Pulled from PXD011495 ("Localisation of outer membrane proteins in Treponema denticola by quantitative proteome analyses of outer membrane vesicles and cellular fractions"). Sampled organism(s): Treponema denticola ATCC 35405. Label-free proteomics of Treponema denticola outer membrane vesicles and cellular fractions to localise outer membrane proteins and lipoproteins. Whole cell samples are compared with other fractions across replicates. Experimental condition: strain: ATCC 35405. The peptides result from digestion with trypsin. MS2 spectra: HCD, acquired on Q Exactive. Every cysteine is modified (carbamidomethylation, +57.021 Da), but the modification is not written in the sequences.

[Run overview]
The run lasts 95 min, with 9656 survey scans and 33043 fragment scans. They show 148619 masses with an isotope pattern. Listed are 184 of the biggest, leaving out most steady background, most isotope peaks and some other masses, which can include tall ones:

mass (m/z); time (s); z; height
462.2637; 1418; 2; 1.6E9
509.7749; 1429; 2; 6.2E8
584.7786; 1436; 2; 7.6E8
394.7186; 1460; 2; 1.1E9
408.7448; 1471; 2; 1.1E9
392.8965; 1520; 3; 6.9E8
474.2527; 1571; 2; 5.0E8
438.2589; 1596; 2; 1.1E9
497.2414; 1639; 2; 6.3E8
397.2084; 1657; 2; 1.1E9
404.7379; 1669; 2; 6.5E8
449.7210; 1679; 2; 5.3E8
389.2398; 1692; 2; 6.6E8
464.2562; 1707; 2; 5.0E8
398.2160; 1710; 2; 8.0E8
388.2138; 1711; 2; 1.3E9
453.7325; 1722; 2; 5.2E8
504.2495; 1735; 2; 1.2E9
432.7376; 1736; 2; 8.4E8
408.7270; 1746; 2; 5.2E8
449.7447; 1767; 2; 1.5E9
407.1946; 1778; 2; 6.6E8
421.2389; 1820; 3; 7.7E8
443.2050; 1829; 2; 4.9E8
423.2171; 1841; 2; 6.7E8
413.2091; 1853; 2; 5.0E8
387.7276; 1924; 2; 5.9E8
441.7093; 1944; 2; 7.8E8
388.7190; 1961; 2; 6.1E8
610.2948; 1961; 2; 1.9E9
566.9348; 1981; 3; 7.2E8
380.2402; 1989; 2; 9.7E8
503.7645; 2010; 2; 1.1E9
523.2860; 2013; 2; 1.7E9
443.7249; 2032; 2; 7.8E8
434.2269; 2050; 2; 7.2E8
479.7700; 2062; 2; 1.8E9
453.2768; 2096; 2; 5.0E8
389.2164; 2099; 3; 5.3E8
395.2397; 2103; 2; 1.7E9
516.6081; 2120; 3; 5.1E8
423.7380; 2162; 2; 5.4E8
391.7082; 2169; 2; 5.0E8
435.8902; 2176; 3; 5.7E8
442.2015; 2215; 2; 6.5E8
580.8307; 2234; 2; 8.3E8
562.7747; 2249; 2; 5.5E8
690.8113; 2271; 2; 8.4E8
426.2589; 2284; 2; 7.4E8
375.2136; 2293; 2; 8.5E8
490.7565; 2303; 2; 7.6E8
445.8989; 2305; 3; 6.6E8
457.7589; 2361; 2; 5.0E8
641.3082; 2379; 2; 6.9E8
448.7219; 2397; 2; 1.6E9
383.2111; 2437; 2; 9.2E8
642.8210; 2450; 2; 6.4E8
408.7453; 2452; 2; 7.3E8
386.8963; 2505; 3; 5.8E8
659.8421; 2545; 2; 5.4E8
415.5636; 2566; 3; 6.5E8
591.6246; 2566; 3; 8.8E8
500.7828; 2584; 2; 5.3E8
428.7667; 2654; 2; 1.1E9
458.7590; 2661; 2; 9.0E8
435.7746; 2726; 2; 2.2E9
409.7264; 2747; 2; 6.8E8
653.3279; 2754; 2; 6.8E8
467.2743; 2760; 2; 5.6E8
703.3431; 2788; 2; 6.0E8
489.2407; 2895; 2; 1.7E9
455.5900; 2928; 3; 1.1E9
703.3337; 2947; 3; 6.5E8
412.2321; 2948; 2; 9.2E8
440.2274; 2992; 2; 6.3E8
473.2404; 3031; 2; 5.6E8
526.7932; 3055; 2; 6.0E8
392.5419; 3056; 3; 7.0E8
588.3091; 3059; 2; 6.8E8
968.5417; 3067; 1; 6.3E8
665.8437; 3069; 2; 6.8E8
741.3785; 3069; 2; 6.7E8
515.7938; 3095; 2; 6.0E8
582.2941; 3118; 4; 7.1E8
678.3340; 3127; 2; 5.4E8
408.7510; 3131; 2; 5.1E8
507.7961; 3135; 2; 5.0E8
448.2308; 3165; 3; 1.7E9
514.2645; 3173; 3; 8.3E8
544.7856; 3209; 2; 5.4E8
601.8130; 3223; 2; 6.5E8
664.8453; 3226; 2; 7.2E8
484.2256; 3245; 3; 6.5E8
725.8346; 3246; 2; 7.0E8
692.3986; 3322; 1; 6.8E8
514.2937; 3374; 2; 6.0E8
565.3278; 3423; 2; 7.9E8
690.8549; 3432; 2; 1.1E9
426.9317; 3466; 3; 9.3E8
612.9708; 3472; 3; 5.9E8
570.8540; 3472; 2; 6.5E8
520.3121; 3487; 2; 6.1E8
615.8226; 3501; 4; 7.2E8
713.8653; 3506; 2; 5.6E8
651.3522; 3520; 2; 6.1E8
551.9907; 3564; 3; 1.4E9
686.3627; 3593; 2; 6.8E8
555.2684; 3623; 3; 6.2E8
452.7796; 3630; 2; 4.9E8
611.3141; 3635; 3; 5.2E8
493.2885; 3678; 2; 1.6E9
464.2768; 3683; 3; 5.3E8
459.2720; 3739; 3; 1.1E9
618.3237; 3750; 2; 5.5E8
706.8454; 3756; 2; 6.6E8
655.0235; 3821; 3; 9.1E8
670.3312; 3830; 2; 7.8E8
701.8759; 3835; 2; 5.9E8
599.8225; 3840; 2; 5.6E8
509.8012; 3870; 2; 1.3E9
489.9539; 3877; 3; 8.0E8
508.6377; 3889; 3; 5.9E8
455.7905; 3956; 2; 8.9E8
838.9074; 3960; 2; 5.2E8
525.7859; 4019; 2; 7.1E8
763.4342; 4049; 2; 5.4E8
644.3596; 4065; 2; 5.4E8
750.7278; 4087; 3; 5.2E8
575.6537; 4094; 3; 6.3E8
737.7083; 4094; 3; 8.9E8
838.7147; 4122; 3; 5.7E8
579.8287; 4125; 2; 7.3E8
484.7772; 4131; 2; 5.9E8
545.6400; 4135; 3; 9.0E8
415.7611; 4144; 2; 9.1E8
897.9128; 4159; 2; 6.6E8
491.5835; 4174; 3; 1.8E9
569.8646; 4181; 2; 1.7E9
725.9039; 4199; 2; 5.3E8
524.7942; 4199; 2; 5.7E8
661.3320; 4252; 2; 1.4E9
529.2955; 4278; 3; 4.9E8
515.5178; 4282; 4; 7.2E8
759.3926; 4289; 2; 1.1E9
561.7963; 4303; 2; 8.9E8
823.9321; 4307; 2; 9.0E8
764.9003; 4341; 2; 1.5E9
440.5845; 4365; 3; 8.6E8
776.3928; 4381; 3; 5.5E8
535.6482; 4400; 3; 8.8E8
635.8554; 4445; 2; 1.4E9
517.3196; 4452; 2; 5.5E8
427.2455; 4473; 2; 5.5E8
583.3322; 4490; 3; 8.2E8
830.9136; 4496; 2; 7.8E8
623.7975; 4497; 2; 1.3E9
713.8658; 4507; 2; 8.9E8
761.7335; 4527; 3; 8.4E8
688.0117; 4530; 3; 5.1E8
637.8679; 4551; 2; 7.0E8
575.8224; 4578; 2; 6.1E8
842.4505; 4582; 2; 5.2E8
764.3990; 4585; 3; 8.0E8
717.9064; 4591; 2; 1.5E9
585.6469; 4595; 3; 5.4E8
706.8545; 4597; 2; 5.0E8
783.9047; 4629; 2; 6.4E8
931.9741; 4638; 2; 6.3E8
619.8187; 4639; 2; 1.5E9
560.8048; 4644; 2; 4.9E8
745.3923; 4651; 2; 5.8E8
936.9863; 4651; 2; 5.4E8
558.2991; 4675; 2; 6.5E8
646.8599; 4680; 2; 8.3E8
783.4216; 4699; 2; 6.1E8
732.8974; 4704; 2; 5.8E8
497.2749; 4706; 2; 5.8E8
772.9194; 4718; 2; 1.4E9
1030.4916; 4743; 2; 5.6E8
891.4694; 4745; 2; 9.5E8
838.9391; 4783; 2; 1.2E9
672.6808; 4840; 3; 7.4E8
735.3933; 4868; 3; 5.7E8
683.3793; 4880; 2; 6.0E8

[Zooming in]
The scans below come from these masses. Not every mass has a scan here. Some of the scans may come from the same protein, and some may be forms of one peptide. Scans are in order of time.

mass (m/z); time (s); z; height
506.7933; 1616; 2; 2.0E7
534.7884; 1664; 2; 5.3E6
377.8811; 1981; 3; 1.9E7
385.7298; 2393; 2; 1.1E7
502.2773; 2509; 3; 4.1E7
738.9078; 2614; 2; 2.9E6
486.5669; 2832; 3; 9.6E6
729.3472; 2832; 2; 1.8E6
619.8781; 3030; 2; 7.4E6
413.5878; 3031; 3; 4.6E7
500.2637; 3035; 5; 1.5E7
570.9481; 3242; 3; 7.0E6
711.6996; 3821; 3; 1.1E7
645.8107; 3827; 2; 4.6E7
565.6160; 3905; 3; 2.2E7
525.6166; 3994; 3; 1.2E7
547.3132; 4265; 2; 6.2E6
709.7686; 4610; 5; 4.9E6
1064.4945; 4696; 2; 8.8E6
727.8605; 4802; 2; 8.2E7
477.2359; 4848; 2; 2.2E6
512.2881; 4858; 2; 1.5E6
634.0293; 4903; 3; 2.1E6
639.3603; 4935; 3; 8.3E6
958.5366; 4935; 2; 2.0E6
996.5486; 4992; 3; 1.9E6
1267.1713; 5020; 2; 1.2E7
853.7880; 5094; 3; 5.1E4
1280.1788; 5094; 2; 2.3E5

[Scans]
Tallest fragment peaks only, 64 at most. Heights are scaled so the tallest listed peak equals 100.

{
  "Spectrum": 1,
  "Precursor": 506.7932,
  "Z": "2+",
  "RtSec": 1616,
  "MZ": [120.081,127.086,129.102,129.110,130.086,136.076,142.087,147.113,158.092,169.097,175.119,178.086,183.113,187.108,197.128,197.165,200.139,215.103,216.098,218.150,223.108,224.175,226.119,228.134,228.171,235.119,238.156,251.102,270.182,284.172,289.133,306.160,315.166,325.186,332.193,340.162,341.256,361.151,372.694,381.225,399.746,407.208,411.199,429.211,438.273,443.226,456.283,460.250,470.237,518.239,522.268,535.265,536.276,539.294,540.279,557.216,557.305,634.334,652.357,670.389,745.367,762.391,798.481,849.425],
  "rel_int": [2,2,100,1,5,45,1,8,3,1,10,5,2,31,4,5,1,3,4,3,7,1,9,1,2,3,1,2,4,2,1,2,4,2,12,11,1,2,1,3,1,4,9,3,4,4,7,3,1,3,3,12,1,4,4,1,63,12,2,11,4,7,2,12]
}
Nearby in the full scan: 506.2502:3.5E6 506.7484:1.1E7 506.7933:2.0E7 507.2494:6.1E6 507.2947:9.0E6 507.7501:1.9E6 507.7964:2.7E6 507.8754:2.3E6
Proposed sequence: DVKIPQNAK
Estimated probability: 99%
From: Transcription elongation factor GreA (greA, Q73J81)
Interpreted peaks: 129.102 y1-H2O, 130.086 y1-NH3, 147.113 y1, 187.108 a2, 200.139 y2-H2O, 215.103 b2, 218.150 y2, 315.166 y3-NH3, 325.186 b3-H2O, 332.193 y3, 340.162 internal PQN, 341.256 internal VKI, 399.746 y7(2+), 411.199 internal PQNA, 438.273 b4-H2O, 443.226 y4-NH3, 456.283 b4, 460.250 y4, 540.279 y5-NH3, 557.305 y5, 670.389 y6, 798.481 y7
Probable second peptide in the scan: YSQVQTMR/2 at m/z 506.75, with 175.119 y1, 251.102 b2, 306.160 y2, 407.208 y3, 535.265 y4, 634.334 y5, 762.391 y6, 849.425 y7

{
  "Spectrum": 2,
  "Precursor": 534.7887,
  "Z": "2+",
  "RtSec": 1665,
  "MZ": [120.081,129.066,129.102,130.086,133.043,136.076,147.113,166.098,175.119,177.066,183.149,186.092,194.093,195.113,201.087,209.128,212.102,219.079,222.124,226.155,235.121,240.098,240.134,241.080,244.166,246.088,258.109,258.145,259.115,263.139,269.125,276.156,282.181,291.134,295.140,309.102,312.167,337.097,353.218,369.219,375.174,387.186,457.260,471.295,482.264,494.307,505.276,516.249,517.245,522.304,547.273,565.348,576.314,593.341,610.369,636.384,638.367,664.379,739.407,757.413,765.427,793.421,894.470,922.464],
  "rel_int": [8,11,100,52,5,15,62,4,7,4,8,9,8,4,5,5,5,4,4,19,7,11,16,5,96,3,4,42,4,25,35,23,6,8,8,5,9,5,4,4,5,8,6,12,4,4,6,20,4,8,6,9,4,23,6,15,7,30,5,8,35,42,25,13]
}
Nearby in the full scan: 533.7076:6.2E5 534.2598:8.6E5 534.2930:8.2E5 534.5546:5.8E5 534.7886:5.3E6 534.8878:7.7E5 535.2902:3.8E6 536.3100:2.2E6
Proposed sequence: (+26)-ERPIAAEEK
Estimated probability: 70%
Could also be: none of these - 30%
From: Transcription elongation factor GreA (greA, Q73J81), if the peptide is right
Interpreted peaks: 129.102 y1-H2O, 130.086 y1-NH3, 147.113 y1, 258.145 y2-H2O, 276.156 y2, 282.181 internal PIA, 295.140 b2-NH3, 312.167 b2, 353.218 internal PIAA, 387.186 y3-H2O, 457.260 y8(2+), 482.264 internal PIAAE, 494.307 a4, 505.276 b4-NH3, 522.304 b4, 547.273 y5, 565.348 a5, 576.314 b5-NH3, 593.341 b5, 636.384 a6, 664.379 b6, 757.413 y7, 765.427 a7, 793.421 b7, 894.470 a8, 922.464 b8

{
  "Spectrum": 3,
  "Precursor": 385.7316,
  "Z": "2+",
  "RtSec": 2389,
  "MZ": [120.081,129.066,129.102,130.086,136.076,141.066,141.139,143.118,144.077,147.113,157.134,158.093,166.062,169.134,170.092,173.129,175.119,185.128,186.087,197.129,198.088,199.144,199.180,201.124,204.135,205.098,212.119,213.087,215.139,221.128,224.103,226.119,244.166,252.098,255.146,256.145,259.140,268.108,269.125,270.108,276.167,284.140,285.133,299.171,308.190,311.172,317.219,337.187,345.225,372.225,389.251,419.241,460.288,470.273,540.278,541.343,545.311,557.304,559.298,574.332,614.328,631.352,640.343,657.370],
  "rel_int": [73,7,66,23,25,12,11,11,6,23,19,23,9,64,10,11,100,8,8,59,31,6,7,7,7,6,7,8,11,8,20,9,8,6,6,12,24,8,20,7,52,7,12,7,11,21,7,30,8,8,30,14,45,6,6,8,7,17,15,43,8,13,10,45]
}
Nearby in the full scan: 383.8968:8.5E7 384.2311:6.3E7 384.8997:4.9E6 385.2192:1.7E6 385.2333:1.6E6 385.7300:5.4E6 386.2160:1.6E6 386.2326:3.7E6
Proposed sequence: (+26)-LGNALTR
Estimated probability: 85%
Could also be: none of these - 15%
From: Transcription elongation factor GreA (greA, Q73J81)
Interpreted peaks: 157.134 internal AL-CO, 158.093 y1-NH3, 169.134 a2, 175.119 y1, 185.128 internal AL, 186.087 internal NA, 197.129 b2, 215.139 internal LT, 259.140 y2-NH3, 276.167 y2, 299.171 internal NAL, 311.172 b3, 372.225 y3-NH3, 389.251 y3, 460.288 y4, 557.304 y5-NH3, 574.332 y5, 614.328 y6-NH3, 631.352 y6

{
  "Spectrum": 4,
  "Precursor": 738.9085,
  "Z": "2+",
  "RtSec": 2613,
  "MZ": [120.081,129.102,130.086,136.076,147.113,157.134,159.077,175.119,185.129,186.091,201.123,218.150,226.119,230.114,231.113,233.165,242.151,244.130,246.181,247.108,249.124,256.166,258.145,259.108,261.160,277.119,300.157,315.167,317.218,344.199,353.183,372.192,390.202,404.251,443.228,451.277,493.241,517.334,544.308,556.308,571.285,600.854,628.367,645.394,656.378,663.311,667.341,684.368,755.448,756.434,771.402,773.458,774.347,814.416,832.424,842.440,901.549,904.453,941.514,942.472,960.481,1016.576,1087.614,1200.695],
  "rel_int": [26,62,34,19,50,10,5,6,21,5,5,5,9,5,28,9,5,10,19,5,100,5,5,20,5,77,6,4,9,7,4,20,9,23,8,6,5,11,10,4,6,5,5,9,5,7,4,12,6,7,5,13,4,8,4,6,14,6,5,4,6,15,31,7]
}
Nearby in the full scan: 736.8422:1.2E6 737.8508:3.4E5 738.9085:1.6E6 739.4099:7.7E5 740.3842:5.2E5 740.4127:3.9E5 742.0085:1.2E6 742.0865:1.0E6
Proposed sequence: EFIADKQQISAVK
Estimated probability: 99%
From: Transcription elongation factor GreA (greA, Q73J81)
Interpreted peaks: 120.081 immonium F, 129.102 y1-H2O, 130.086 y1-NH3, 147.113 y1, 157.134 internal IA-CO, 159.077 internal SA, 185.129 internal IA, 201.123 internal IS, 233.165 internal FI-CO, 242.151 internal QI, 244.130 internal DK, 246.181 y2, 249.124 a2, 258.145 internal SAV, 259.108 b2-H2O, 261.160 internal FI, 277.119 b2, 300.157 internal IAD, 315.167 internal ADK, 317.218 y3, 372.192 b3-H2O, 390.202 b3, 404.251 y4, 443.228 b4-H2O, 451.277 y8(2+), 517.334 y5, 544.308 y10(2+), 600.854 y11(2+), 628.367 y6-NH3, 645.394 y6, 755.448 y7-H2O, 773.458 y7, 814.416 b7-H2O, 832.424 b7, 901.549 y8, 942.472 b8-H2O, 960.481 b8, 1016.576 y9, 1087.614 y10, 1200.695 y11

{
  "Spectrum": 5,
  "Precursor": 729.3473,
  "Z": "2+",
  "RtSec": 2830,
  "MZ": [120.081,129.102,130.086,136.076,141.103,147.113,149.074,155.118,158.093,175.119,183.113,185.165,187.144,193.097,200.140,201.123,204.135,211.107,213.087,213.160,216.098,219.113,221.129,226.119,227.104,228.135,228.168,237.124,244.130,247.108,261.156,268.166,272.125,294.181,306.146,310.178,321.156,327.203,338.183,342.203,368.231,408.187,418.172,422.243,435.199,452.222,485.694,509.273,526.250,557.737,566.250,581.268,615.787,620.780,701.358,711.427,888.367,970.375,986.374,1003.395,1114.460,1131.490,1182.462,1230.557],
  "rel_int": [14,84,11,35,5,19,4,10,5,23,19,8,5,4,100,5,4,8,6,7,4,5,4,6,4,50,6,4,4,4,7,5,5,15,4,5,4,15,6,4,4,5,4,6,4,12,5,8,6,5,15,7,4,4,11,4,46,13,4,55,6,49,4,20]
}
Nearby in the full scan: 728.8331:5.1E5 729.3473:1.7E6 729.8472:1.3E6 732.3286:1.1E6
Proposed sequence: NLVKDCFENYR
Estimated probability: 99%
From: Transcription elongation factor GreA (greA, Q73J81)
Interpreted peaks: 120.081 immonium F, 136.076 immonium Y, 158.093 y1-NH3, 175.119 y1, 185.165 internal LV-CO, 200.140 a2, 211.107 b2-NH3, 213.160 internal LV, 228.135 b2, 244.130 internal KD, 310.178 b3-NH3, 321.156 y2-NH3, 327.203 b3, 338.183 y2, 435.199 y3-NH3, 452.222 y3, 557.737 y8-NH3(2+), 566.250 y8(2+), 581.268 y4, 615.787 y9(2+), 888.367 y6, 986.374 y7-NH3, 1003.395 y7, 1114.460 y8-NH3, 1131.490 y8, 1230.557 y9

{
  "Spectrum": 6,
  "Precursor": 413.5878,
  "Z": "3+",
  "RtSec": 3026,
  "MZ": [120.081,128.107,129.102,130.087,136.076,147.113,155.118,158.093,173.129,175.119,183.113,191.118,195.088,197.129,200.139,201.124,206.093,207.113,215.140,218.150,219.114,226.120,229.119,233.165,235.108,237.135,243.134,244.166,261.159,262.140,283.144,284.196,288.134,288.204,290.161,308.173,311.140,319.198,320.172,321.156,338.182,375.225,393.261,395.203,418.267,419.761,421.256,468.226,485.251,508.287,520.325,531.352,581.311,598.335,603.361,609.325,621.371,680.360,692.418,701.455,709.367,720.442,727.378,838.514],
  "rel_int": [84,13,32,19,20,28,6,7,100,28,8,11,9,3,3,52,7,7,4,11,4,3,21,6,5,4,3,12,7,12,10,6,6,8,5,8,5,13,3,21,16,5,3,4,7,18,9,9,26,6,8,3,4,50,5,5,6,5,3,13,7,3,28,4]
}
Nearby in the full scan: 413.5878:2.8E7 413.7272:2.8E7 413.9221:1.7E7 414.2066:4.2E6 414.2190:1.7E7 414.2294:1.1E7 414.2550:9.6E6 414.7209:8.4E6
Proposed sequence: TVTVHGLIVTAK
Estimated probability: 99%
From: Transcription elongation factor GreA (greA, Q73J81)
Interpreted peaks: 129.102 y1-H2O, 130.087 y1-NH3, 147.113 y1, 173.129 a2, 183.113 b2-H2O, 200.139 y2-H2O, 201.124 b2, 218.150 y2, 284.196 internal GLI, 308.173 internal HGL, 319.198 y3, 320.172 internal TVH-H2O, 338.182 internal TVH, 395.203 internal TVHG, 418.267 y4, 419.761 y8(2+), 421.256 internal HGLI, 531.352 y5, 701.455 y7, 838.514 y8

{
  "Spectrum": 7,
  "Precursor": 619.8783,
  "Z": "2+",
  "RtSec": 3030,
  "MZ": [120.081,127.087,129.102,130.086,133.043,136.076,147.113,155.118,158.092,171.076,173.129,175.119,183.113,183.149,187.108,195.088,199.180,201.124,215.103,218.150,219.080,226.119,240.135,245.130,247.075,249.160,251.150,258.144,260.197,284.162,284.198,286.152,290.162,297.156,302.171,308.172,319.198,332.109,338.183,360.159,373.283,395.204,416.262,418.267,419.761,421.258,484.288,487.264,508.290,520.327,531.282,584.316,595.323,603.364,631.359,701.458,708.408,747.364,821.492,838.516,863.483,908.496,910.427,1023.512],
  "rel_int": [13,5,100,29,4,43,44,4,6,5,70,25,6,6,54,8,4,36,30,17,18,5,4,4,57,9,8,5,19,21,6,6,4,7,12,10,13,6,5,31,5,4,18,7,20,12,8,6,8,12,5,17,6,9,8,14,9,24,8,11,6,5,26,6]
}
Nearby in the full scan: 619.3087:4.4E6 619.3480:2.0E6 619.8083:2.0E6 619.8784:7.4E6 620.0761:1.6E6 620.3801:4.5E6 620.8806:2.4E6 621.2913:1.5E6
The same neutral mass as scan 6, at another charge and at about the same time. The peaks in common include that scan's b2, y1, y2, y3, y4, y7, y8 and y8(2+).
Proposed sequence: TVTVHGLIVTAK
Estimated probability: 99%
From: Transcription elongation factor GreA (greA, Q73J81)
Interpreted peaks: 129.102 y1-H2O, 130.086 y1-NH3, 147.113 y1, 173.129 a2, 183.113 b2-H2O, 201.124 b2, 218.150 y2, 284.162 b3-H2O, 284.198 internal GLI, 302.171 b3, 308.172 internal HGL, 319.198 y3, 338.183 internal TVH, 395.204 internal TVHG, 418.267 y4, 419.761 y8(2+), 421.258 internal HGLI, 595.323 b6, 701.458 y7, 708.408 b7, 821.492 b8, 838.516 y8

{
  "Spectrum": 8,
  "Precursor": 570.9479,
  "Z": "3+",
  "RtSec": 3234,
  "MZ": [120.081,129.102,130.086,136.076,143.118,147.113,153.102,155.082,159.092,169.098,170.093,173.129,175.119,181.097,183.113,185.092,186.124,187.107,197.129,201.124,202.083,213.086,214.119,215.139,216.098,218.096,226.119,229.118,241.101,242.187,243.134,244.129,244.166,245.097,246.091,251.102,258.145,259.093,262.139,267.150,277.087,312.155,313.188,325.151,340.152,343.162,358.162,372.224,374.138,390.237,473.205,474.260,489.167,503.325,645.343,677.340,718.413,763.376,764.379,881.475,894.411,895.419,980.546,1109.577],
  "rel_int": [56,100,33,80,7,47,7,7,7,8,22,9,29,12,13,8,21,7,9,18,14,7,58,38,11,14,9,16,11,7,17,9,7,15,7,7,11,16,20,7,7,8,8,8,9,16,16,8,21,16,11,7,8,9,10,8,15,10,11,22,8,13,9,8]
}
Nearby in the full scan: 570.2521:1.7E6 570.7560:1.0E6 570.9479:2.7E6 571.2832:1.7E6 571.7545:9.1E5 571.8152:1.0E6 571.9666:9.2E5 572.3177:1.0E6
Proposed sequence: IEDPM(ox)EVYSQIKDK
Estimated probability: 99%
From: Transcription elongation factor GreA (greA, Q73J81)
Interpreted peaks: 129.102 y1-H2O, 130.086 y1-NH3, 136.076 immonium Y, 147.113 y1, 187.107 y3-NH3(2+), 215.139 a2, 243.134 b2, 244.129 y2-H2O, 262.139 y2, 340.152 b3-H2O, 358.162 b3, 372.224 y3-H2O, 374.138 internal PM(ox)E, 390.237 y3, 473.205 internal PM(ox)EV, 489.167 internal EDPM(ox), 503.325 y4, 645.343 y11-CH4SO(2+), 677.340 y11(2+), 718.413 y6, 881.475 y7, 980.546 y8, 1109.577 y9

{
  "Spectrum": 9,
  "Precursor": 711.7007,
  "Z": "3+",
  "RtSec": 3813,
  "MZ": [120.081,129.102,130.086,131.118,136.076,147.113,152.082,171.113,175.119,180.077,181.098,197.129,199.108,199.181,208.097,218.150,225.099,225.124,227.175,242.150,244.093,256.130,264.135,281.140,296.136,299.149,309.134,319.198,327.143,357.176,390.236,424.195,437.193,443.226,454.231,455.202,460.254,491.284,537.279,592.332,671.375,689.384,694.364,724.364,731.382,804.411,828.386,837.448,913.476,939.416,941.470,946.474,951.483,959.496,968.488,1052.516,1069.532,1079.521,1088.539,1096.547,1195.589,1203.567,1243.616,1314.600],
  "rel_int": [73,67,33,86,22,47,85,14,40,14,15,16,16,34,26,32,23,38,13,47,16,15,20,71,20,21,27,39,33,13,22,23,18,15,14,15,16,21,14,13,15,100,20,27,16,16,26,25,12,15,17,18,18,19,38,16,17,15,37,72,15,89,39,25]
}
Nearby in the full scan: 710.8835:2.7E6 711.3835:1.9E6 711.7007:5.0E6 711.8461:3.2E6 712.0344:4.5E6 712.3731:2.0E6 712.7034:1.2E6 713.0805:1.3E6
Proposed sequence: LQDELDRAQIFDPTTATAK
Estimated probability: 99%
From: Transcription elongation factor GreA (greA, Q73J81)
Interpreted peaks: 120.081 immonium F, 129.102 y1-H2O, 130.086 y1-NH3, 147.113 y1, 218.150 y2, 225.124 b2-NH3, 242.150 b2, 319.198 y3, 357.176 b3, 390.236 y4, 460.254 internal AQIF, 491.284 y5, 592.332 y6, 671.375 y7-H2O, 689.384 y7, 804.411 y8, 913.476 a8, 941.470 b8, 946.474 y17(2+), 951.483 y9, 1069.532 b9

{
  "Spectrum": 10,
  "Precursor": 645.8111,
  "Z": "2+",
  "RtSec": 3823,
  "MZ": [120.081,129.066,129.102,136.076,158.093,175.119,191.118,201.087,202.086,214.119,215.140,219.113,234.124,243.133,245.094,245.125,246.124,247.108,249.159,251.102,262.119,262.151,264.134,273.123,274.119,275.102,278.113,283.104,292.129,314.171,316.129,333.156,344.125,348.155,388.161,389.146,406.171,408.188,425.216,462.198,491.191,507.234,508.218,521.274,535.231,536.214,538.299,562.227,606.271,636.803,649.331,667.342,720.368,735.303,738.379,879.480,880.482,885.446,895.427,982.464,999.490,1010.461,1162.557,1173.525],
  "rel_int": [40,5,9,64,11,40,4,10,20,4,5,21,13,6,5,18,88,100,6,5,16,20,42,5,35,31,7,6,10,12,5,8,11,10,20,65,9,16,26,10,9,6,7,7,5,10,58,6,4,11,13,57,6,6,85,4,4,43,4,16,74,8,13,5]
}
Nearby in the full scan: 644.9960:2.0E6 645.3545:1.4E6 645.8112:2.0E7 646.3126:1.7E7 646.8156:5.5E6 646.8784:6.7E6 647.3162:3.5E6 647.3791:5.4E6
Proposed sequence: QYNFAELYSR
Estimated probability: 99%
From: Transcription elongation factor GreA (greA, Q73J81)
Interpreted peaks: 120.081 immonium F, 136.076 immonium Y, 158.093 y1-NH3, 175.119 y1, 191.118 internal FA-CO, 201.087 internal AE, 215.140 internal EL-CO, 219.113 internal FA, 234.124 internal NF-CO, 243.133 internal EL, 245.125 y2-NH3, 251.102 internal YS, 262.119 internal NF, 262.151 y2, 264.134 a2, 274.119 b2-H2O, 275.102 b2-NH3, 278.113 internal YN, 292.129 b2, 314.171 internal AEL, 333.156 internal NFA, 348.155 internal FAE, 388.161 b3-H2O, 389.146 b3-NH3, 406.171 b3, 408.188 y3-NH3, 425.216 y3, 462.198 internal NFAE, 521.274 y4-NH3, 535.231 b4-H2O, 536.214 b4-NH3, 538.299 y4, 606.271 b5-H2O, 636.803 p-H2O(2+), 649.331 y5-H2O, 667.342 y5, 720.368 y6-H2O, 738.379 y6, 885.446 y7, 982.464 y8-NH3, 999.490 y8, 1162.557 y9

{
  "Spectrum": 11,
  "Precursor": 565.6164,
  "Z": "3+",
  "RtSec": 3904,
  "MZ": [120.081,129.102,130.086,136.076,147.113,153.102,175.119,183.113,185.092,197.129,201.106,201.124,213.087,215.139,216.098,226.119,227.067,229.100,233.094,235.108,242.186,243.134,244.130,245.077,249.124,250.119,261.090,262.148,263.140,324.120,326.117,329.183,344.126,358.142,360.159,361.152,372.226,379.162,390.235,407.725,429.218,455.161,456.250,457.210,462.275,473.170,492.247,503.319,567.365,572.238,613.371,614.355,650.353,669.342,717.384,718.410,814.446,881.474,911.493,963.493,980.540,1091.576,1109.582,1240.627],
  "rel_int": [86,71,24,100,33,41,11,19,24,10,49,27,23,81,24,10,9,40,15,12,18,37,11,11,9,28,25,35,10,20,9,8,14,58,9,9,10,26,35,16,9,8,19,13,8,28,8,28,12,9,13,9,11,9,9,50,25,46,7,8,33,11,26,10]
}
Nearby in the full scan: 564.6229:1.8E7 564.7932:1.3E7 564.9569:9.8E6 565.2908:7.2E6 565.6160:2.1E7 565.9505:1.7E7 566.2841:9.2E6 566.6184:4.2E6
Against scan 8, this peptide measures about 15.99 Da lighter. Shared peaks include scan 8's b2, y1, y3, y4, y6, y7, y8 and y9. Shifted by that mass, divided by the ion's charge: that scan's y11(2+) to 669.342.
Proposed sequence: IEDPMEVYSQIKDK
Estimated probability: 99%
From: Transcription elongation factor GreA (greA, Q73J81)
Interpreted peaks: 129.102 y1-H2O, 130.086 y1-NH3, 136.076 immonium Y, 147.113 y1, 215.139 a2, 243.134 b2, 244.130 y2-H2O, 329.183 internal SQI, 344.126 internal DPM, 358.142 internal PME, 360.159 internal MEV, 361.152 internal YSQ-H2O, 372.226 y3-H2O, 379.162 internal YSQ, 390.235 y3, 457.210 internal PMEV, 473.170 internal EDPM, 492.247 internal YSQI, 503.319 y4, 613.371 y5-H2O, 614.355 y5-NH3, 669.342 y11(2+), 718.410 y6, 881.474 y7, 980.540 y8, 1091.576 y9-H2O, 1109.582 y9, 1240.627 y10

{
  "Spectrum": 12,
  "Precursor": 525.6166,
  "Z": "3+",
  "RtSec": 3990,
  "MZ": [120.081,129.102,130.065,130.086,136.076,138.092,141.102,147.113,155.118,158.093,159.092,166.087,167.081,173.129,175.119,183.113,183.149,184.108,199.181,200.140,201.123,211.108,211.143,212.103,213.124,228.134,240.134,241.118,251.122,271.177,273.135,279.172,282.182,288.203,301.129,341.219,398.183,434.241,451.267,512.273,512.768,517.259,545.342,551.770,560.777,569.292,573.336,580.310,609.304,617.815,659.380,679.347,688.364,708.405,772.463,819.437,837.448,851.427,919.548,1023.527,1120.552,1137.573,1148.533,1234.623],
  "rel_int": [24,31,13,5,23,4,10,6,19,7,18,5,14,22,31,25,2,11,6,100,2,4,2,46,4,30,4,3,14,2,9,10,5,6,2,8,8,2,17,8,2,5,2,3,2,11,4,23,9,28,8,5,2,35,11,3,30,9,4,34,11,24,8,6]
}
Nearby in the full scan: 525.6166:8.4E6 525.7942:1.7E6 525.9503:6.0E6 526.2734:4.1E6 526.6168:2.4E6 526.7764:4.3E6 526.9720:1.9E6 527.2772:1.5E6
Proposed sequence: NLIPNWEKEYIR
Estimated probability: 99%
From: Transcription elongation factor GreA (greA, Q73J81)
Interpreted peaks: 136.076 immonium Y, 158.093 y1-NH3, 159.092 immonium W, 175.119 y1, 183.149 internal IP-CO, 184.108 internal PN-CO, 200.140 a2, 211.108 b2-NH3, 211.143 internal IP, 212.103 internal PN, 228.134 b2, 271.177 y2-NH3, 273.135 internal NW-CO, 288.203 y2, 301.129 internal NW, 341.219 b3, 398.183 internal PNW, 434.241 y3-NH3, 451.267 y3, 512.273 y7(2+), 560.777 y8-NH3(2+), 569.292 y8(2+), 580.310 y4, 609.304 y9-NH3(2+), 617.815 y9(2+), 708.405 y5, 819.437 y6-H2O, 837.448 y6, 1023.527 y7, 1120.552 y8-NH3, 1137.573 y8, 1234.623 y9

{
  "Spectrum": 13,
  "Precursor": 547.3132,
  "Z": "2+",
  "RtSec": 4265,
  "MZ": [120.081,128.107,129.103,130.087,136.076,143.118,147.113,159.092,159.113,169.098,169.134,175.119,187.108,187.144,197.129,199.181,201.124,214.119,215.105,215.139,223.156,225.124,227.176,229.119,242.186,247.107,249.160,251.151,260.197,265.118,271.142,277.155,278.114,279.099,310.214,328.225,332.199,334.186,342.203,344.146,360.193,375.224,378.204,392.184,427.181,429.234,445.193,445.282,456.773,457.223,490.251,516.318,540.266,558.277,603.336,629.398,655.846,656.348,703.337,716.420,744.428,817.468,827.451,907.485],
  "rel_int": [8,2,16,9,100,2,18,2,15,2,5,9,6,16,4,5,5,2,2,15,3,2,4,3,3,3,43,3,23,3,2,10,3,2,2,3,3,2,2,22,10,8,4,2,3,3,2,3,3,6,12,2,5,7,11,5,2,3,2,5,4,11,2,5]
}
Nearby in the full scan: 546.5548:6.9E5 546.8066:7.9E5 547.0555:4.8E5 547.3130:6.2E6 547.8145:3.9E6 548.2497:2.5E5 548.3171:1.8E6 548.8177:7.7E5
Proposed sequence: LYTLIDDIK
Estimated probability: 99%
From: Transcription elongation factor GreA (greA, Q73J81)
Interpreted peaks: 129.103 y1-H2O, 130.087 y1-NH3, 136.076 immonium Y, 147.113 y1, 187.144 internal TL-CO, 197.129 internal TL-H2O, 199.181 internal LI-CO, 201.124 internal ID-CO, 215.139 internal TL, 227.176 internal LI, 229.119 internal ID, 242.186 y2-H2O, 247.107 internal YT-H2O, 249.160 a2, 260.197 y2, 265.118 internal YT, 277.155 b2, 310.214 internal TLI-H2O, 328.225 internal TLI, 342.203 internal LID, 344.146 internal IDD, 360.193 b3-H2O, 375.224 y3, 378.204 b3, 490.251 y4, 603.336 y5, 716.420 y6, 817.468 y7
Probable second peptide in the scan: SVYDLVLER/2 at m/z 547.30, with 175.119 y1, 187.108 b2, 516.318 y4, 629.398 y5, 744.428 y6, 907.485 y7

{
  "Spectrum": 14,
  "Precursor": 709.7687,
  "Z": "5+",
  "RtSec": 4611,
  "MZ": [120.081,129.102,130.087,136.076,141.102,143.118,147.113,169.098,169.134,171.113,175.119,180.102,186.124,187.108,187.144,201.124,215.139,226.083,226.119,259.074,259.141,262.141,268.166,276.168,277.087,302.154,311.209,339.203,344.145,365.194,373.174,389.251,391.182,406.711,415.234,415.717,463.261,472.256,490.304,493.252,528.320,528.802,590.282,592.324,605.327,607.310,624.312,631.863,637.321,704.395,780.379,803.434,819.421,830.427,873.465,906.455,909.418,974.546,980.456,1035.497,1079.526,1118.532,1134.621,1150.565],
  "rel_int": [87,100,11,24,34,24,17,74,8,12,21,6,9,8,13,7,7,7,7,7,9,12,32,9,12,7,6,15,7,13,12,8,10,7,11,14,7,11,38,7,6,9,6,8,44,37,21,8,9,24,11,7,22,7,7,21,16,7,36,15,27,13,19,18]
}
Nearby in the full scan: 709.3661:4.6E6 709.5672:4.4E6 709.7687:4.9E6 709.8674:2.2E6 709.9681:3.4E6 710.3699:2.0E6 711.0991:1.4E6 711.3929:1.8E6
Proposed sequence: INHQVHTILFGKDELLQNFIM(ox)ESDVDTITR with an M+2 precursor
Estimated probability: 95%
From: Transcription elongation factor GreA (greA, Q73J81)
Interpreted peaks: 120.081 immonium F, 175.119 y1, 186.124 y3-H2O(2+), 259.141 y2-NH3, 276.168 y2, 365.194 b3, 373.174 internal KDE, 389.251 y3, 406.711 b7-H2O(2+), 415.717 b7(2+), 472.256 b8(2+), 490.304 y4, 493.252 b4, 528.802 b9(2+), 592.324 b5, 605.327 y5, 704.395 y6, 819.421 y7, 830.427 b7, 873.465 b15(2+), 906.455 y8, 1035.497 y9, 1118.532 y10-CH4SO

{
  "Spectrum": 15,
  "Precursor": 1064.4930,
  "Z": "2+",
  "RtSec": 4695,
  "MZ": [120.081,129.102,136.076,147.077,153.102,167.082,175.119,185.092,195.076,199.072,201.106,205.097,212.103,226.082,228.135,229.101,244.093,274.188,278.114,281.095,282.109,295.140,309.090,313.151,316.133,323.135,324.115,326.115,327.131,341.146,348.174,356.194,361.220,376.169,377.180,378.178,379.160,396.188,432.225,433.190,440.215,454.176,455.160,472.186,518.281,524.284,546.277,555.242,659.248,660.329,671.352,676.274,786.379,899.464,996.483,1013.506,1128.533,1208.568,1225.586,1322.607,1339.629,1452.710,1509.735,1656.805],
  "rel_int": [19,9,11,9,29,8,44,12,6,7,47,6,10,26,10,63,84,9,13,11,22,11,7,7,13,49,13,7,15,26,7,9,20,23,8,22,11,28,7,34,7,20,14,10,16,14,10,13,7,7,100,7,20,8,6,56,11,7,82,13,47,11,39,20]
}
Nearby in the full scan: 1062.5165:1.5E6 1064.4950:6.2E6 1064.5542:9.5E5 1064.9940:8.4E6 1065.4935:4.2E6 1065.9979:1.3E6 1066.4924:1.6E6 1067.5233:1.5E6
Proposed sequence: ENPMFGINPDNIDFYSVR
Estimated probability: 99%
From: Transcription elongation factor GreA (greA, Q73J81)
Interpreted peaks: 120.081 immonium F, 136.076 immonium Y, 175.119 y1, 201.106 internal PM-CO, 205.097 internal FG, 212.103 internal NP, 226.082 b2-H2O, 228.135 internal IN, 229.101 internal PM, 244.093 b2, 274.188 y2, 313.151 a3, 323.135 b3-H2O, 324.115 b3-NH3, 327.131 internal NPD, 341.146 b3, 361.220 y3, 376.169 internal PMF, 432.225 internal FGIN, 433.190 internal PMFG, 440.215 internal INPD, 454.176 b4-H2O, 455.160 b4-NH3, 472.186 b4, 524.284 y4, 546.277 internal PMFGI, 555.242 internal PDNID, 659.248 b6-NH3, 671.352 y5, 676.274 b6, 786.379 y6, 899.464 y7, 996.483 y8-NH3, 1013.506 y8, 1128.533 y9, 1208.568 y10-NH3, 1225.586 y10, 1322.607 y11-NH3, 1339.629 y11, 1452.710 y12, 1509.735 y13, 1656.805 y14

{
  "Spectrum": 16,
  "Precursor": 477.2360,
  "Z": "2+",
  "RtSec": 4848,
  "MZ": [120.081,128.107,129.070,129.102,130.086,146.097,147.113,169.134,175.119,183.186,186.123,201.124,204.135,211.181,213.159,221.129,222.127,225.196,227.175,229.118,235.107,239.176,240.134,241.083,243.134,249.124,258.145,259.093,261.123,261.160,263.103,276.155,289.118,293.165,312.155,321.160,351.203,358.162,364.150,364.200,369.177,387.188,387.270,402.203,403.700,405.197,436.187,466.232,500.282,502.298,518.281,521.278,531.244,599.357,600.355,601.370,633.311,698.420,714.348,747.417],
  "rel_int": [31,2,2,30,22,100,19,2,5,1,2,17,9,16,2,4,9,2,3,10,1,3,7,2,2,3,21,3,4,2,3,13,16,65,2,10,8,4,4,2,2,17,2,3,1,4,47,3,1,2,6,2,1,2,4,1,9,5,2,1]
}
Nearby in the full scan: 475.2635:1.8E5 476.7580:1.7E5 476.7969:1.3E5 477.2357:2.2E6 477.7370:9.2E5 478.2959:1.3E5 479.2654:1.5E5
Proposed sequence: (+26)-FFDIEEK
Estimated probability: 90%
From: Transcription elongation factor GreA (greA, Q73J81)
Interpreted peaks: 120.081 immonium F, 129.102 y1-H2O, 130.086 y1-NH3, 146.097 a1, 147.113 y1, 201.124 internal DI-CO, 229.118 internal DI, 235.107 internal FD-CO, 241.083 internal EE-H2O, 243.134 internal IE, 258.145 y2-H2O, 259.093 internal EE, 263.103 internal FD, 276.155 y2, 293.165 a2, 321.160 b2, 358.162 internal DIE, 387.188 y3-H2O, 405.197 y3, 436.187 b3, 518.281 y4, 633.311 y5

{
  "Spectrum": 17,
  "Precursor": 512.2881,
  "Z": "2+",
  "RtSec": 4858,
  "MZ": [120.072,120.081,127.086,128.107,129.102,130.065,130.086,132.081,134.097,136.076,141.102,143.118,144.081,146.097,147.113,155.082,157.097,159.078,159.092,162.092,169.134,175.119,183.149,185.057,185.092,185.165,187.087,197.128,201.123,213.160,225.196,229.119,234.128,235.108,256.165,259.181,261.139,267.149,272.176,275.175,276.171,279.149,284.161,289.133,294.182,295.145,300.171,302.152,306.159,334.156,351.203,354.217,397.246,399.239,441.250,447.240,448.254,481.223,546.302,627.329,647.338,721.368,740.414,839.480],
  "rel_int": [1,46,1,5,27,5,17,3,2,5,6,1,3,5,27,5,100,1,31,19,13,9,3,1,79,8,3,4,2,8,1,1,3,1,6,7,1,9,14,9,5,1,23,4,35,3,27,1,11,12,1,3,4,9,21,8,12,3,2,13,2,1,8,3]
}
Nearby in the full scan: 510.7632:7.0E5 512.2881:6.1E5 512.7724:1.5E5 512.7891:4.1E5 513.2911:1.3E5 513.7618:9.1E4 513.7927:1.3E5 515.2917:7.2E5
Proposed sequence: (+26)-SAVIWFFK
Estimated probability: 85%
Could also be: none of these - 15%
From: Transcription elongation factor GreA (greA, Q73J81)
Interpreted peaks: 120.081 immonium F, 129.102 y1-H2O, 130.086 y1-NH3, 147.113 y1, 157.097 a2, 159.092 immonium W, 185.092 b2, 185.165 internal VI-CO, 213.160 internal VI, 256.165 a3, 267.149 internal FF-CO, 272.176 internal IW-CO, 276.171 y2-H2O, 284.161 b3, 294.182 y2, 295.145 internal FF, 300.171 internal IW, 306.159 internal WF-CO, 334.156 internal WF, 397.246 b4, 399.239 internal VIW, 441.250 y3, 447.240 internal IWF, 481.223 internal WFF, 627.329 y4, 740.414 y5, 839.480 y6

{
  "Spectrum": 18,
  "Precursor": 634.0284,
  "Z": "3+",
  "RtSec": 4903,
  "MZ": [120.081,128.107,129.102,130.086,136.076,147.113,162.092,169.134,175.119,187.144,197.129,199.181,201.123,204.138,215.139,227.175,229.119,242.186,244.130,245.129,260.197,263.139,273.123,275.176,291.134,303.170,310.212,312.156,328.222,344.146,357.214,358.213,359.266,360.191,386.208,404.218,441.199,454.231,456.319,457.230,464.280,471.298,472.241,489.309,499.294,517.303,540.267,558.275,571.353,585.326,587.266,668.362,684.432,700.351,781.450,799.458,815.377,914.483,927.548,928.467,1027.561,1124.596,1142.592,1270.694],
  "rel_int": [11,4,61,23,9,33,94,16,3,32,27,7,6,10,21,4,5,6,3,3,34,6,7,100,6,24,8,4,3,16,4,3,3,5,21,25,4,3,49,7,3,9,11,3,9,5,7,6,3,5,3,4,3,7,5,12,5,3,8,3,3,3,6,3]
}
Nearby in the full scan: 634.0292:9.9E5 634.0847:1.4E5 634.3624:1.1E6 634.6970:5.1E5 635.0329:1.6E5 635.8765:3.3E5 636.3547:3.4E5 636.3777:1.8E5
Proposed sequence: (+26)-LYTLIDDIKDLDPVIK
Estimated probability: 90%
From: Transcription elongation factor GreA (greA, Q73J81)
Interpreted peaks: 129.102 y1-H2O, 130.086 y1-NH3, 136.076 immonium Y, 147.113 y1, 169.134 internal PV-CO, 187.144 internal TL-CO, 197.129 internal PV, 199.181 internal LI-CO, 201.123 internal ID-CO, 215.139 internal TL, 227.175 internal LI, 229.119 internal ID, 242.186 y2-H2O, 244.130 internal KD, 260.197 y2, 275.176 a2, 303.170 b2, 310.212 internal PVI, 312.156 internal DPV, 328.222 internal TLI, 344.146 internal IDD, 357.214 internal DIK, 359.266 y3, 386.208 b3-H2O, 404.218 b3, 441.199 internal DLDP, 456.319 y4, 457.230 internal LIDD, 464.280 y8(2+), 472.241 internal DDIK, 489.309 a4, 499.294 b4-H2O, 517.303 b4, 684.432 y6, 781.450 y7-H2O, 799.458 y7, 927.548 y8, 1270.694 y11

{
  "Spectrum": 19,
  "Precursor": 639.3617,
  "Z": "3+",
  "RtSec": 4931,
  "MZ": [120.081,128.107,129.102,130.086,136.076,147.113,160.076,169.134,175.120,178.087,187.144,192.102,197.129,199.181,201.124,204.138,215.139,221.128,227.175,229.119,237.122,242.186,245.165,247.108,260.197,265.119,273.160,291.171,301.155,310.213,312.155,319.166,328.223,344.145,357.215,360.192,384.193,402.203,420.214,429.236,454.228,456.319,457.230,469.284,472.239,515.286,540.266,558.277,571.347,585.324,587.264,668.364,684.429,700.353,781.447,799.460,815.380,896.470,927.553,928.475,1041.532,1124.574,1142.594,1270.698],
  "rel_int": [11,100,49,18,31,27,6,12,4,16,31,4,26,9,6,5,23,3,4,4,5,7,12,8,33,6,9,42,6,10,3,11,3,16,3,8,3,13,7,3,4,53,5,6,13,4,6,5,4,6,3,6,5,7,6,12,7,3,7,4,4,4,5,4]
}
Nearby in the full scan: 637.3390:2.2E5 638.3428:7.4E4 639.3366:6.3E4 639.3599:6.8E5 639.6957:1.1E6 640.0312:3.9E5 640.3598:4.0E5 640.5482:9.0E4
Relative to scan 18, this peptide measures about 16.00 Da heavier. Recurring here: that scan's y1, y2, y4, y6, y7, y8 and y11. Moved by the same mass: that scan's b2 to 319.166, b3 to 420.214.
Proposed sequence: (ac)-LYTLIDDIKDLDPVIK
Estimated probability: 90%
From: Transcription elongation factor GreA (greA, Q73J81)
Interpreted peaks: 128.107 a1, 129.102 y1-H2O, 130.086 y1-NH3, 136.076 immonium Y, 147.113 y1, 169.134 internal PV-CO, 187.144 internal TL-CO, 197.129 internal PV, 199.181 internal LI-CO, 201.124 internal ID-CO, 215.139 internal TL, 227.175 internal LI, 229.119 internal ID, 237.122 internal YT-CO, 242.186 y2-H2O, 247.108 internal YT-H2O, 260.197 y2, 265.119 internal YT, 291.171 a2, 301.155 b2-H2O, 310.213 internal PVI, 312.155 internal DPV, 319.166 b2, 328.223 internal TLI, 344.145 internal IDD, 357.215 internal DIK, 402.203 b3-H2O, 420.214 b3, 456.319 y4, 457.230 internal LIDD, 472.239 internal DDIK, 515.286 b4-H2O, 571.347 y5, 684.429 y6, 781.447 y7-H2O, 799.460 y7, 927.553 y8, 1270.698 y11

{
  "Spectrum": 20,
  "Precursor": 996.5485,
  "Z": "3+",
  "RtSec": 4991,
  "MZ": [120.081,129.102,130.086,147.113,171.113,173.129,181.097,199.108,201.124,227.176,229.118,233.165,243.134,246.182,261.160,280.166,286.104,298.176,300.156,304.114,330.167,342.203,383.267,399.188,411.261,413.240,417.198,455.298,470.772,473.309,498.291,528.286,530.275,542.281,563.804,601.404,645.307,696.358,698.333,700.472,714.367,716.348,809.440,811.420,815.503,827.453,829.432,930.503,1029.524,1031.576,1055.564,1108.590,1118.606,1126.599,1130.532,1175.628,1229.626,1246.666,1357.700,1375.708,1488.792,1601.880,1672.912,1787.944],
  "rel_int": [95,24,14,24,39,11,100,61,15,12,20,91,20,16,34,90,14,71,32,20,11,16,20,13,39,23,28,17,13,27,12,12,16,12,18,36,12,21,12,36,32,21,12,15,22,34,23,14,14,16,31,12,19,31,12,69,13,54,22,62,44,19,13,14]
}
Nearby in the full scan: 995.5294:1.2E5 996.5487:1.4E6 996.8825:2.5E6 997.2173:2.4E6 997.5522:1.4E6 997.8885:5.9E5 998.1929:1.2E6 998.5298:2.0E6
Proposed sequence: LFPTVLSSEILDALIEAGSTDDVKNLVK
Estimated probability: 99%
From: Transcription elongation factor GreA (greA, Q73J81)
Interpreted peaks: 120.081 immonium F, 129.102 y1-H2O, 130.086 y1-NH3, 147.113 y1, 171.113 internal PT-CO, 173.129 internal TV-CO, 181.097 internal PT-H2O, 199.108 internal PT, 201.124 internal TV, 227.176 internal IL, 229.118 internal LD, 233.165 a2, 243.134 internal EI, 246.182 y2, 261.160 b2, 280.166 internal PTV-H2O, 286.104 internal SSE-H2O, 298.176 internal PTV, 300.156 internal LDA, 304.114 internal SSE, 330.167 internal SEI, 342.203 internal ILD, 411.261 internal PTVL, 413.240 internal ILDA, 417.198 internal LSSE, 455.298 y4-H2O, 473.309 y4, 498.291 internal PTVLS, 601.404 y5, 700.472 y6, 815.503 y7, 1031.576 y9, 1118.606 y10, 1175.628 y11, 1246.666 y12, 1357.700 y13-H2O, 1375.708 y13, 1488.792 y14, 1601.880 y15, 1672.912 y16, 1787.944 y17

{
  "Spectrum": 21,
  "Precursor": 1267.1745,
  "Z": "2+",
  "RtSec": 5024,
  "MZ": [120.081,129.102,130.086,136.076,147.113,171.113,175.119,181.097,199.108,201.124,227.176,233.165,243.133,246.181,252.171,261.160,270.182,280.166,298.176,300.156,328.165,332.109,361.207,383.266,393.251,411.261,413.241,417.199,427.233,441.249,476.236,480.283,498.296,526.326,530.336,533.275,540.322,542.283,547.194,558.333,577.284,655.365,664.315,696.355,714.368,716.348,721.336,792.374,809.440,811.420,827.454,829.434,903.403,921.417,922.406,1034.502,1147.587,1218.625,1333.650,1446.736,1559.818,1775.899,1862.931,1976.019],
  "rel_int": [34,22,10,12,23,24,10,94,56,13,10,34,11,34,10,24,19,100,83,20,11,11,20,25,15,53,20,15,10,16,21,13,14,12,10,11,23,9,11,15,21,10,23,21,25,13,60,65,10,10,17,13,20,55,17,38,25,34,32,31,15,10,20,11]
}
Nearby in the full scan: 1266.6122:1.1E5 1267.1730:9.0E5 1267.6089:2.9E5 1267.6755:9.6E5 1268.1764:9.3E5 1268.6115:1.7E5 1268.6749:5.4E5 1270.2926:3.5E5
Compared with scan 20, this peptide measures about 454.29 Da lighter. Shared peaks include that scan's b2, y1 and y2. Shifted by that mass: scan 20's y7 to 361.207 (y3 here), y9 to 577.284 (y5 here), y10 to 664.315 (y6 here), y11 to 721.336 (y7 here), y12 to 792.374 (y8 here).
Proposed sequence: LFPTVLSSEILDALIEAGSTDDVK
Estimated probability: 99%
From: Transcription elongation factor GreA (greA, Q73J81)
Interpreted peaks: 120.081 immonium F, 129.102 y1-H2O, 130.086 y1-NH3, 147.113 y1, 171.113 internal PT-CO, 181.097 internal PT-H2O, 199.108 internal PT, 201.124 internal TV, 227.176 internal IL, 233.165 a2, 243.133 internal EI, 246.181 y2, 261.160 b2, 280.166 internal PTV-H2O, 298.176 internal PTV, 300.156 internal LDA, 332.109 internal TDD, 361.207 y3, 411.261 internal PTVL, 413.241 internal ILDA, 417.199 internal LSSE, 441.249 b4-H2O, 476.236 y4, 498.296 internal PTVLS, 530.336 a5, 540.322 b5-H2O, 558.333 b5, 577.284 y5, 664.315 y6, 721.336 y7, 792.374 y8, 903.403 y9-H2O, 921.417 y9, 1034.502 y10, 1147.587 y11, 1218.625 y12, 1333.650 y13, 1446.736 y14, 1559.818 y15, 1775.899 y17, 1862.931 y18, 1976.019 y19

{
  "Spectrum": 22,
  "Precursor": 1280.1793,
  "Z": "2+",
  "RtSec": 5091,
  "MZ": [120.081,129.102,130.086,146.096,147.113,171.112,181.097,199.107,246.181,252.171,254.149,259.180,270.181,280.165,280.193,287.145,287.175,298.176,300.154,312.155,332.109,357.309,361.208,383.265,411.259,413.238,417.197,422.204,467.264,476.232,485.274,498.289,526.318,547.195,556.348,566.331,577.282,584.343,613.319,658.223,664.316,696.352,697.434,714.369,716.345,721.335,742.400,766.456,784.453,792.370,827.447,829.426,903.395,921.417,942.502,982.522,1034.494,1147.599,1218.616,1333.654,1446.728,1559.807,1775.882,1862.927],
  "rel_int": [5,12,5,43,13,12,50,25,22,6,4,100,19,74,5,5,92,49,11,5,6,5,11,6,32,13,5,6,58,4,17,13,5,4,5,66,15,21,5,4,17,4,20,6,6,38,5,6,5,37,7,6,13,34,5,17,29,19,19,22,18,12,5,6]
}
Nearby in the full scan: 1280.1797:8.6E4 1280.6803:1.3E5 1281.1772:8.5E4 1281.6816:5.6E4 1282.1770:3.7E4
Compared with scan 21, the neutral mass is about 26.01 Da heavier. Shared peaks include that scan's y9, y10, y12, y13, y14, y15, y17 and y18. Moved by the same mass: that scan's b2 to 287.175, b5 to 584.343.
Proposed sequence: (+26)-LFPTVLSSEILDALIEAGSTDDVK
Estimated probability: 90%
From: Transcription elongation factor GreA (greA, Q73J81)
Interpreted peaks: 120.081 immonium F, 129.102 y1-H2O, 130.086 y1-NH3, 147.113 y1, 171.112 internal PT-CO, 181.097 internal PT-H2O, 199.107 internal PT, 246.181 y2, 259.180 a2, 280.165 internal PTV-H2O, 287.175 b2, 298.176 internal PTV, 300.154 internal LDA, 332.109 internal TDD, 361.208 y3, 411.259 internal PTVL, 413.238 internal ILDA, 417.197 internal LSSE, 467.264 b4-H2O, 476.232 y4, 485.274 b4, 498.289 internal PTVLS, 556.348 a5, 566.331 b5-H2O, 577.282 y5, 584.343 b5, 664.316 y6, 697.434 b6, 721.335 y7, 766.456 b7-H2O, 784.453 b7, 792.370 y8, 903.395 y9-H2O, 921.417 y9, 982.522 b9-H2O, 1034.494 y10, 1218.616 y12, 1333.654 y13, 1446.728 y14, 1559.807 y15, 1775.882 y17, 1862.927 y18

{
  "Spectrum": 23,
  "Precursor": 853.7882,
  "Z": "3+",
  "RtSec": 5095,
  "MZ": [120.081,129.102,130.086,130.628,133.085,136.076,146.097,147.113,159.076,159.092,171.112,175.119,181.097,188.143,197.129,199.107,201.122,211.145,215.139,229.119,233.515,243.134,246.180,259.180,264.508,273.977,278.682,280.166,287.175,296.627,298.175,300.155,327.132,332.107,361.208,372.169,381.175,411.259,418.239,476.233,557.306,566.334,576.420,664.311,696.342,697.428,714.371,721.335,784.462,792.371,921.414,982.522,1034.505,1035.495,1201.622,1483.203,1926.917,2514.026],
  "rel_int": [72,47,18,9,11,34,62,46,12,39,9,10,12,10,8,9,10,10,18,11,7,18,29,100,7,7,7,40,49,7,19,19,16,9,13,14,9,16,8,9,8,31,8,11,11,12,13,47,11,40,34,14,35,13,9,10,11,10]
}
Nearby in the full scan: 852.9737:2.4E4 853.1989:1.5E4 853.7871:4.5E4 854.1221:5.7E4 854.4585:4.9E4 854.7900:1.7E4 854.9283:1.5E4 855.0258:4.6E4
Same neutral mass as scan 22, at another charge and at about the same time. Shared peaks include that scan's y2, y3, y4, y6, y7, y8, y9 and y10.
Proposed sequence: (+26)-LFPTVLSSEILDALIEAGSTDDVK
Estimated probability: 75%
Could also be: none of these - 25%
From: Transcription elongation factor GreA (greA, Q73J81), if the peptide is right
Interpreted peaks: 120.081 immonium F, 129.102 y1-H2O, 130.086 y1-NH3, 147.113 y1, 171.112 internal PT-CO, 181.097 internal PT-H2O, 199.107 internal PT, 201.122 internal TV, 215.139 internal EI-CO, 229.119 internal LD, 243.134 internal EI, 246.180 y2, 259.180 a2, 280.166 internal PTV-H2O, 287.175 b2, 298.175 internal PTV, 300.155 internal LDA, 332.107 internal TDD, 361.208 y3, 411.259 internal PTVL, 476.233 y4, 566.334 b5-H2O, 664.311 y6, 697.428 b6, 721.335 y7, 784.462 b7, 792.371 y8, 921.414 y9, 982.522 b9-H2O, 1034.505 y10, 1201.622 y23-H2O(2+)

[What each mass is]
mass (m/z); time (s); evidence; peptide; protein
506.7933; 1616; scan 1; DVKIPQNAK; greA
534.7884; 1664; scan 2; (+26)-ERPIAAEEK (uncertain); greA, if the peptide is right
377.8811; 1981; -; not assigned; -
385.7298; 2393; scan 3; (+26)-LGNALTR; greA
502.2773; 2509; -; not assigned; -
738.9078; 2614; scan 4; EFIADKQQISAVK; greA
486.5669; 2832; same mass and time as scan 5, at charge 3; NLVKDCFENYR; greA
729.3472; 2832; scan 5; NLVKDCFENYR; greA
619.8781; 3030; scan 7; TVTVHGLIVTAK; greA
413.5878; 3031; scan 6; TVTVHGLIVTAK; greA
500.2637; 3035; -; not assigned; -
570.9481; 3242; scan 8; IEDPM(ox)EVYSQIKDK; greA
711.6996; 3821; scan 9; LQDELDRAQIFDPTTATAK; greA
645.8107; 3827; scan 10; QYNFAELYSR; greA
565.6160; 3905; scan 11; IEDPMEVYSQIKDK; greA
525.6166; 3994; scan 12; NLIPNWEKEYIR; greA
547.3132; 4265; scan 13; LYTLIDDIK; greA
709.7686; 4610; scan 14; INHQVHTILFGKDELLQNFIM(ox)ESDVDTITR with an M+2 precursor; greA
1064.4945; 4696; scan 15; ENPMFGINPDNIDFYSVR; greA
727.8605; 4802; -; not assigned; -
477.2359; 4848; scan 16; (+26)-FFDIEEK; greA
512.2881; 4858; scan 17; (+26)-SAVIWFFK; greA
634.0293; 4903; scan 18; (+26)-LYTLIDDIKDLDPVIK; greA
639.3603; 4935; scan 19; (ac)-LYTLIDDIKDLDPVIK; greA
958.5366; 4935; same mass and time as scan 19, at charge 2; (ac)-LYTLIDDIKDLDPVIK; greA
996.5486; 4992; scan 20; LFPTVLSSEILDALIEAGSTDDVKNLVK; greA
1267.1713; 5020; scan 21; LFPTVLSSEILDALIEAGSTDDVK; greA
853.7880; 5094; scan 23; (+26)-LFPTVLSSEILDALIEAGSTDDVK (uncertain); greA, if the peptide is right
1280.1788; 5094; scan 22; (+26)-LFPTVLSSEILDALIEAGSTDDVK; greA

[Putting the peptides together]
- Scans 1, 3, 4, 5, 6, 7, 8, 9, 10, 11, 12, 13, 14, 15, 16, 17, 18, 19, 20, 21 and 22: 17 peptides of Transcription elongation factor GreA (greA, Q73J81). These scans cover residues 425-442, 515-551, 569-615, 619-626, 671-716, 732-750, 764-772 and 799-824 of its 901 residues. Scans 2 and 23 may belong here too.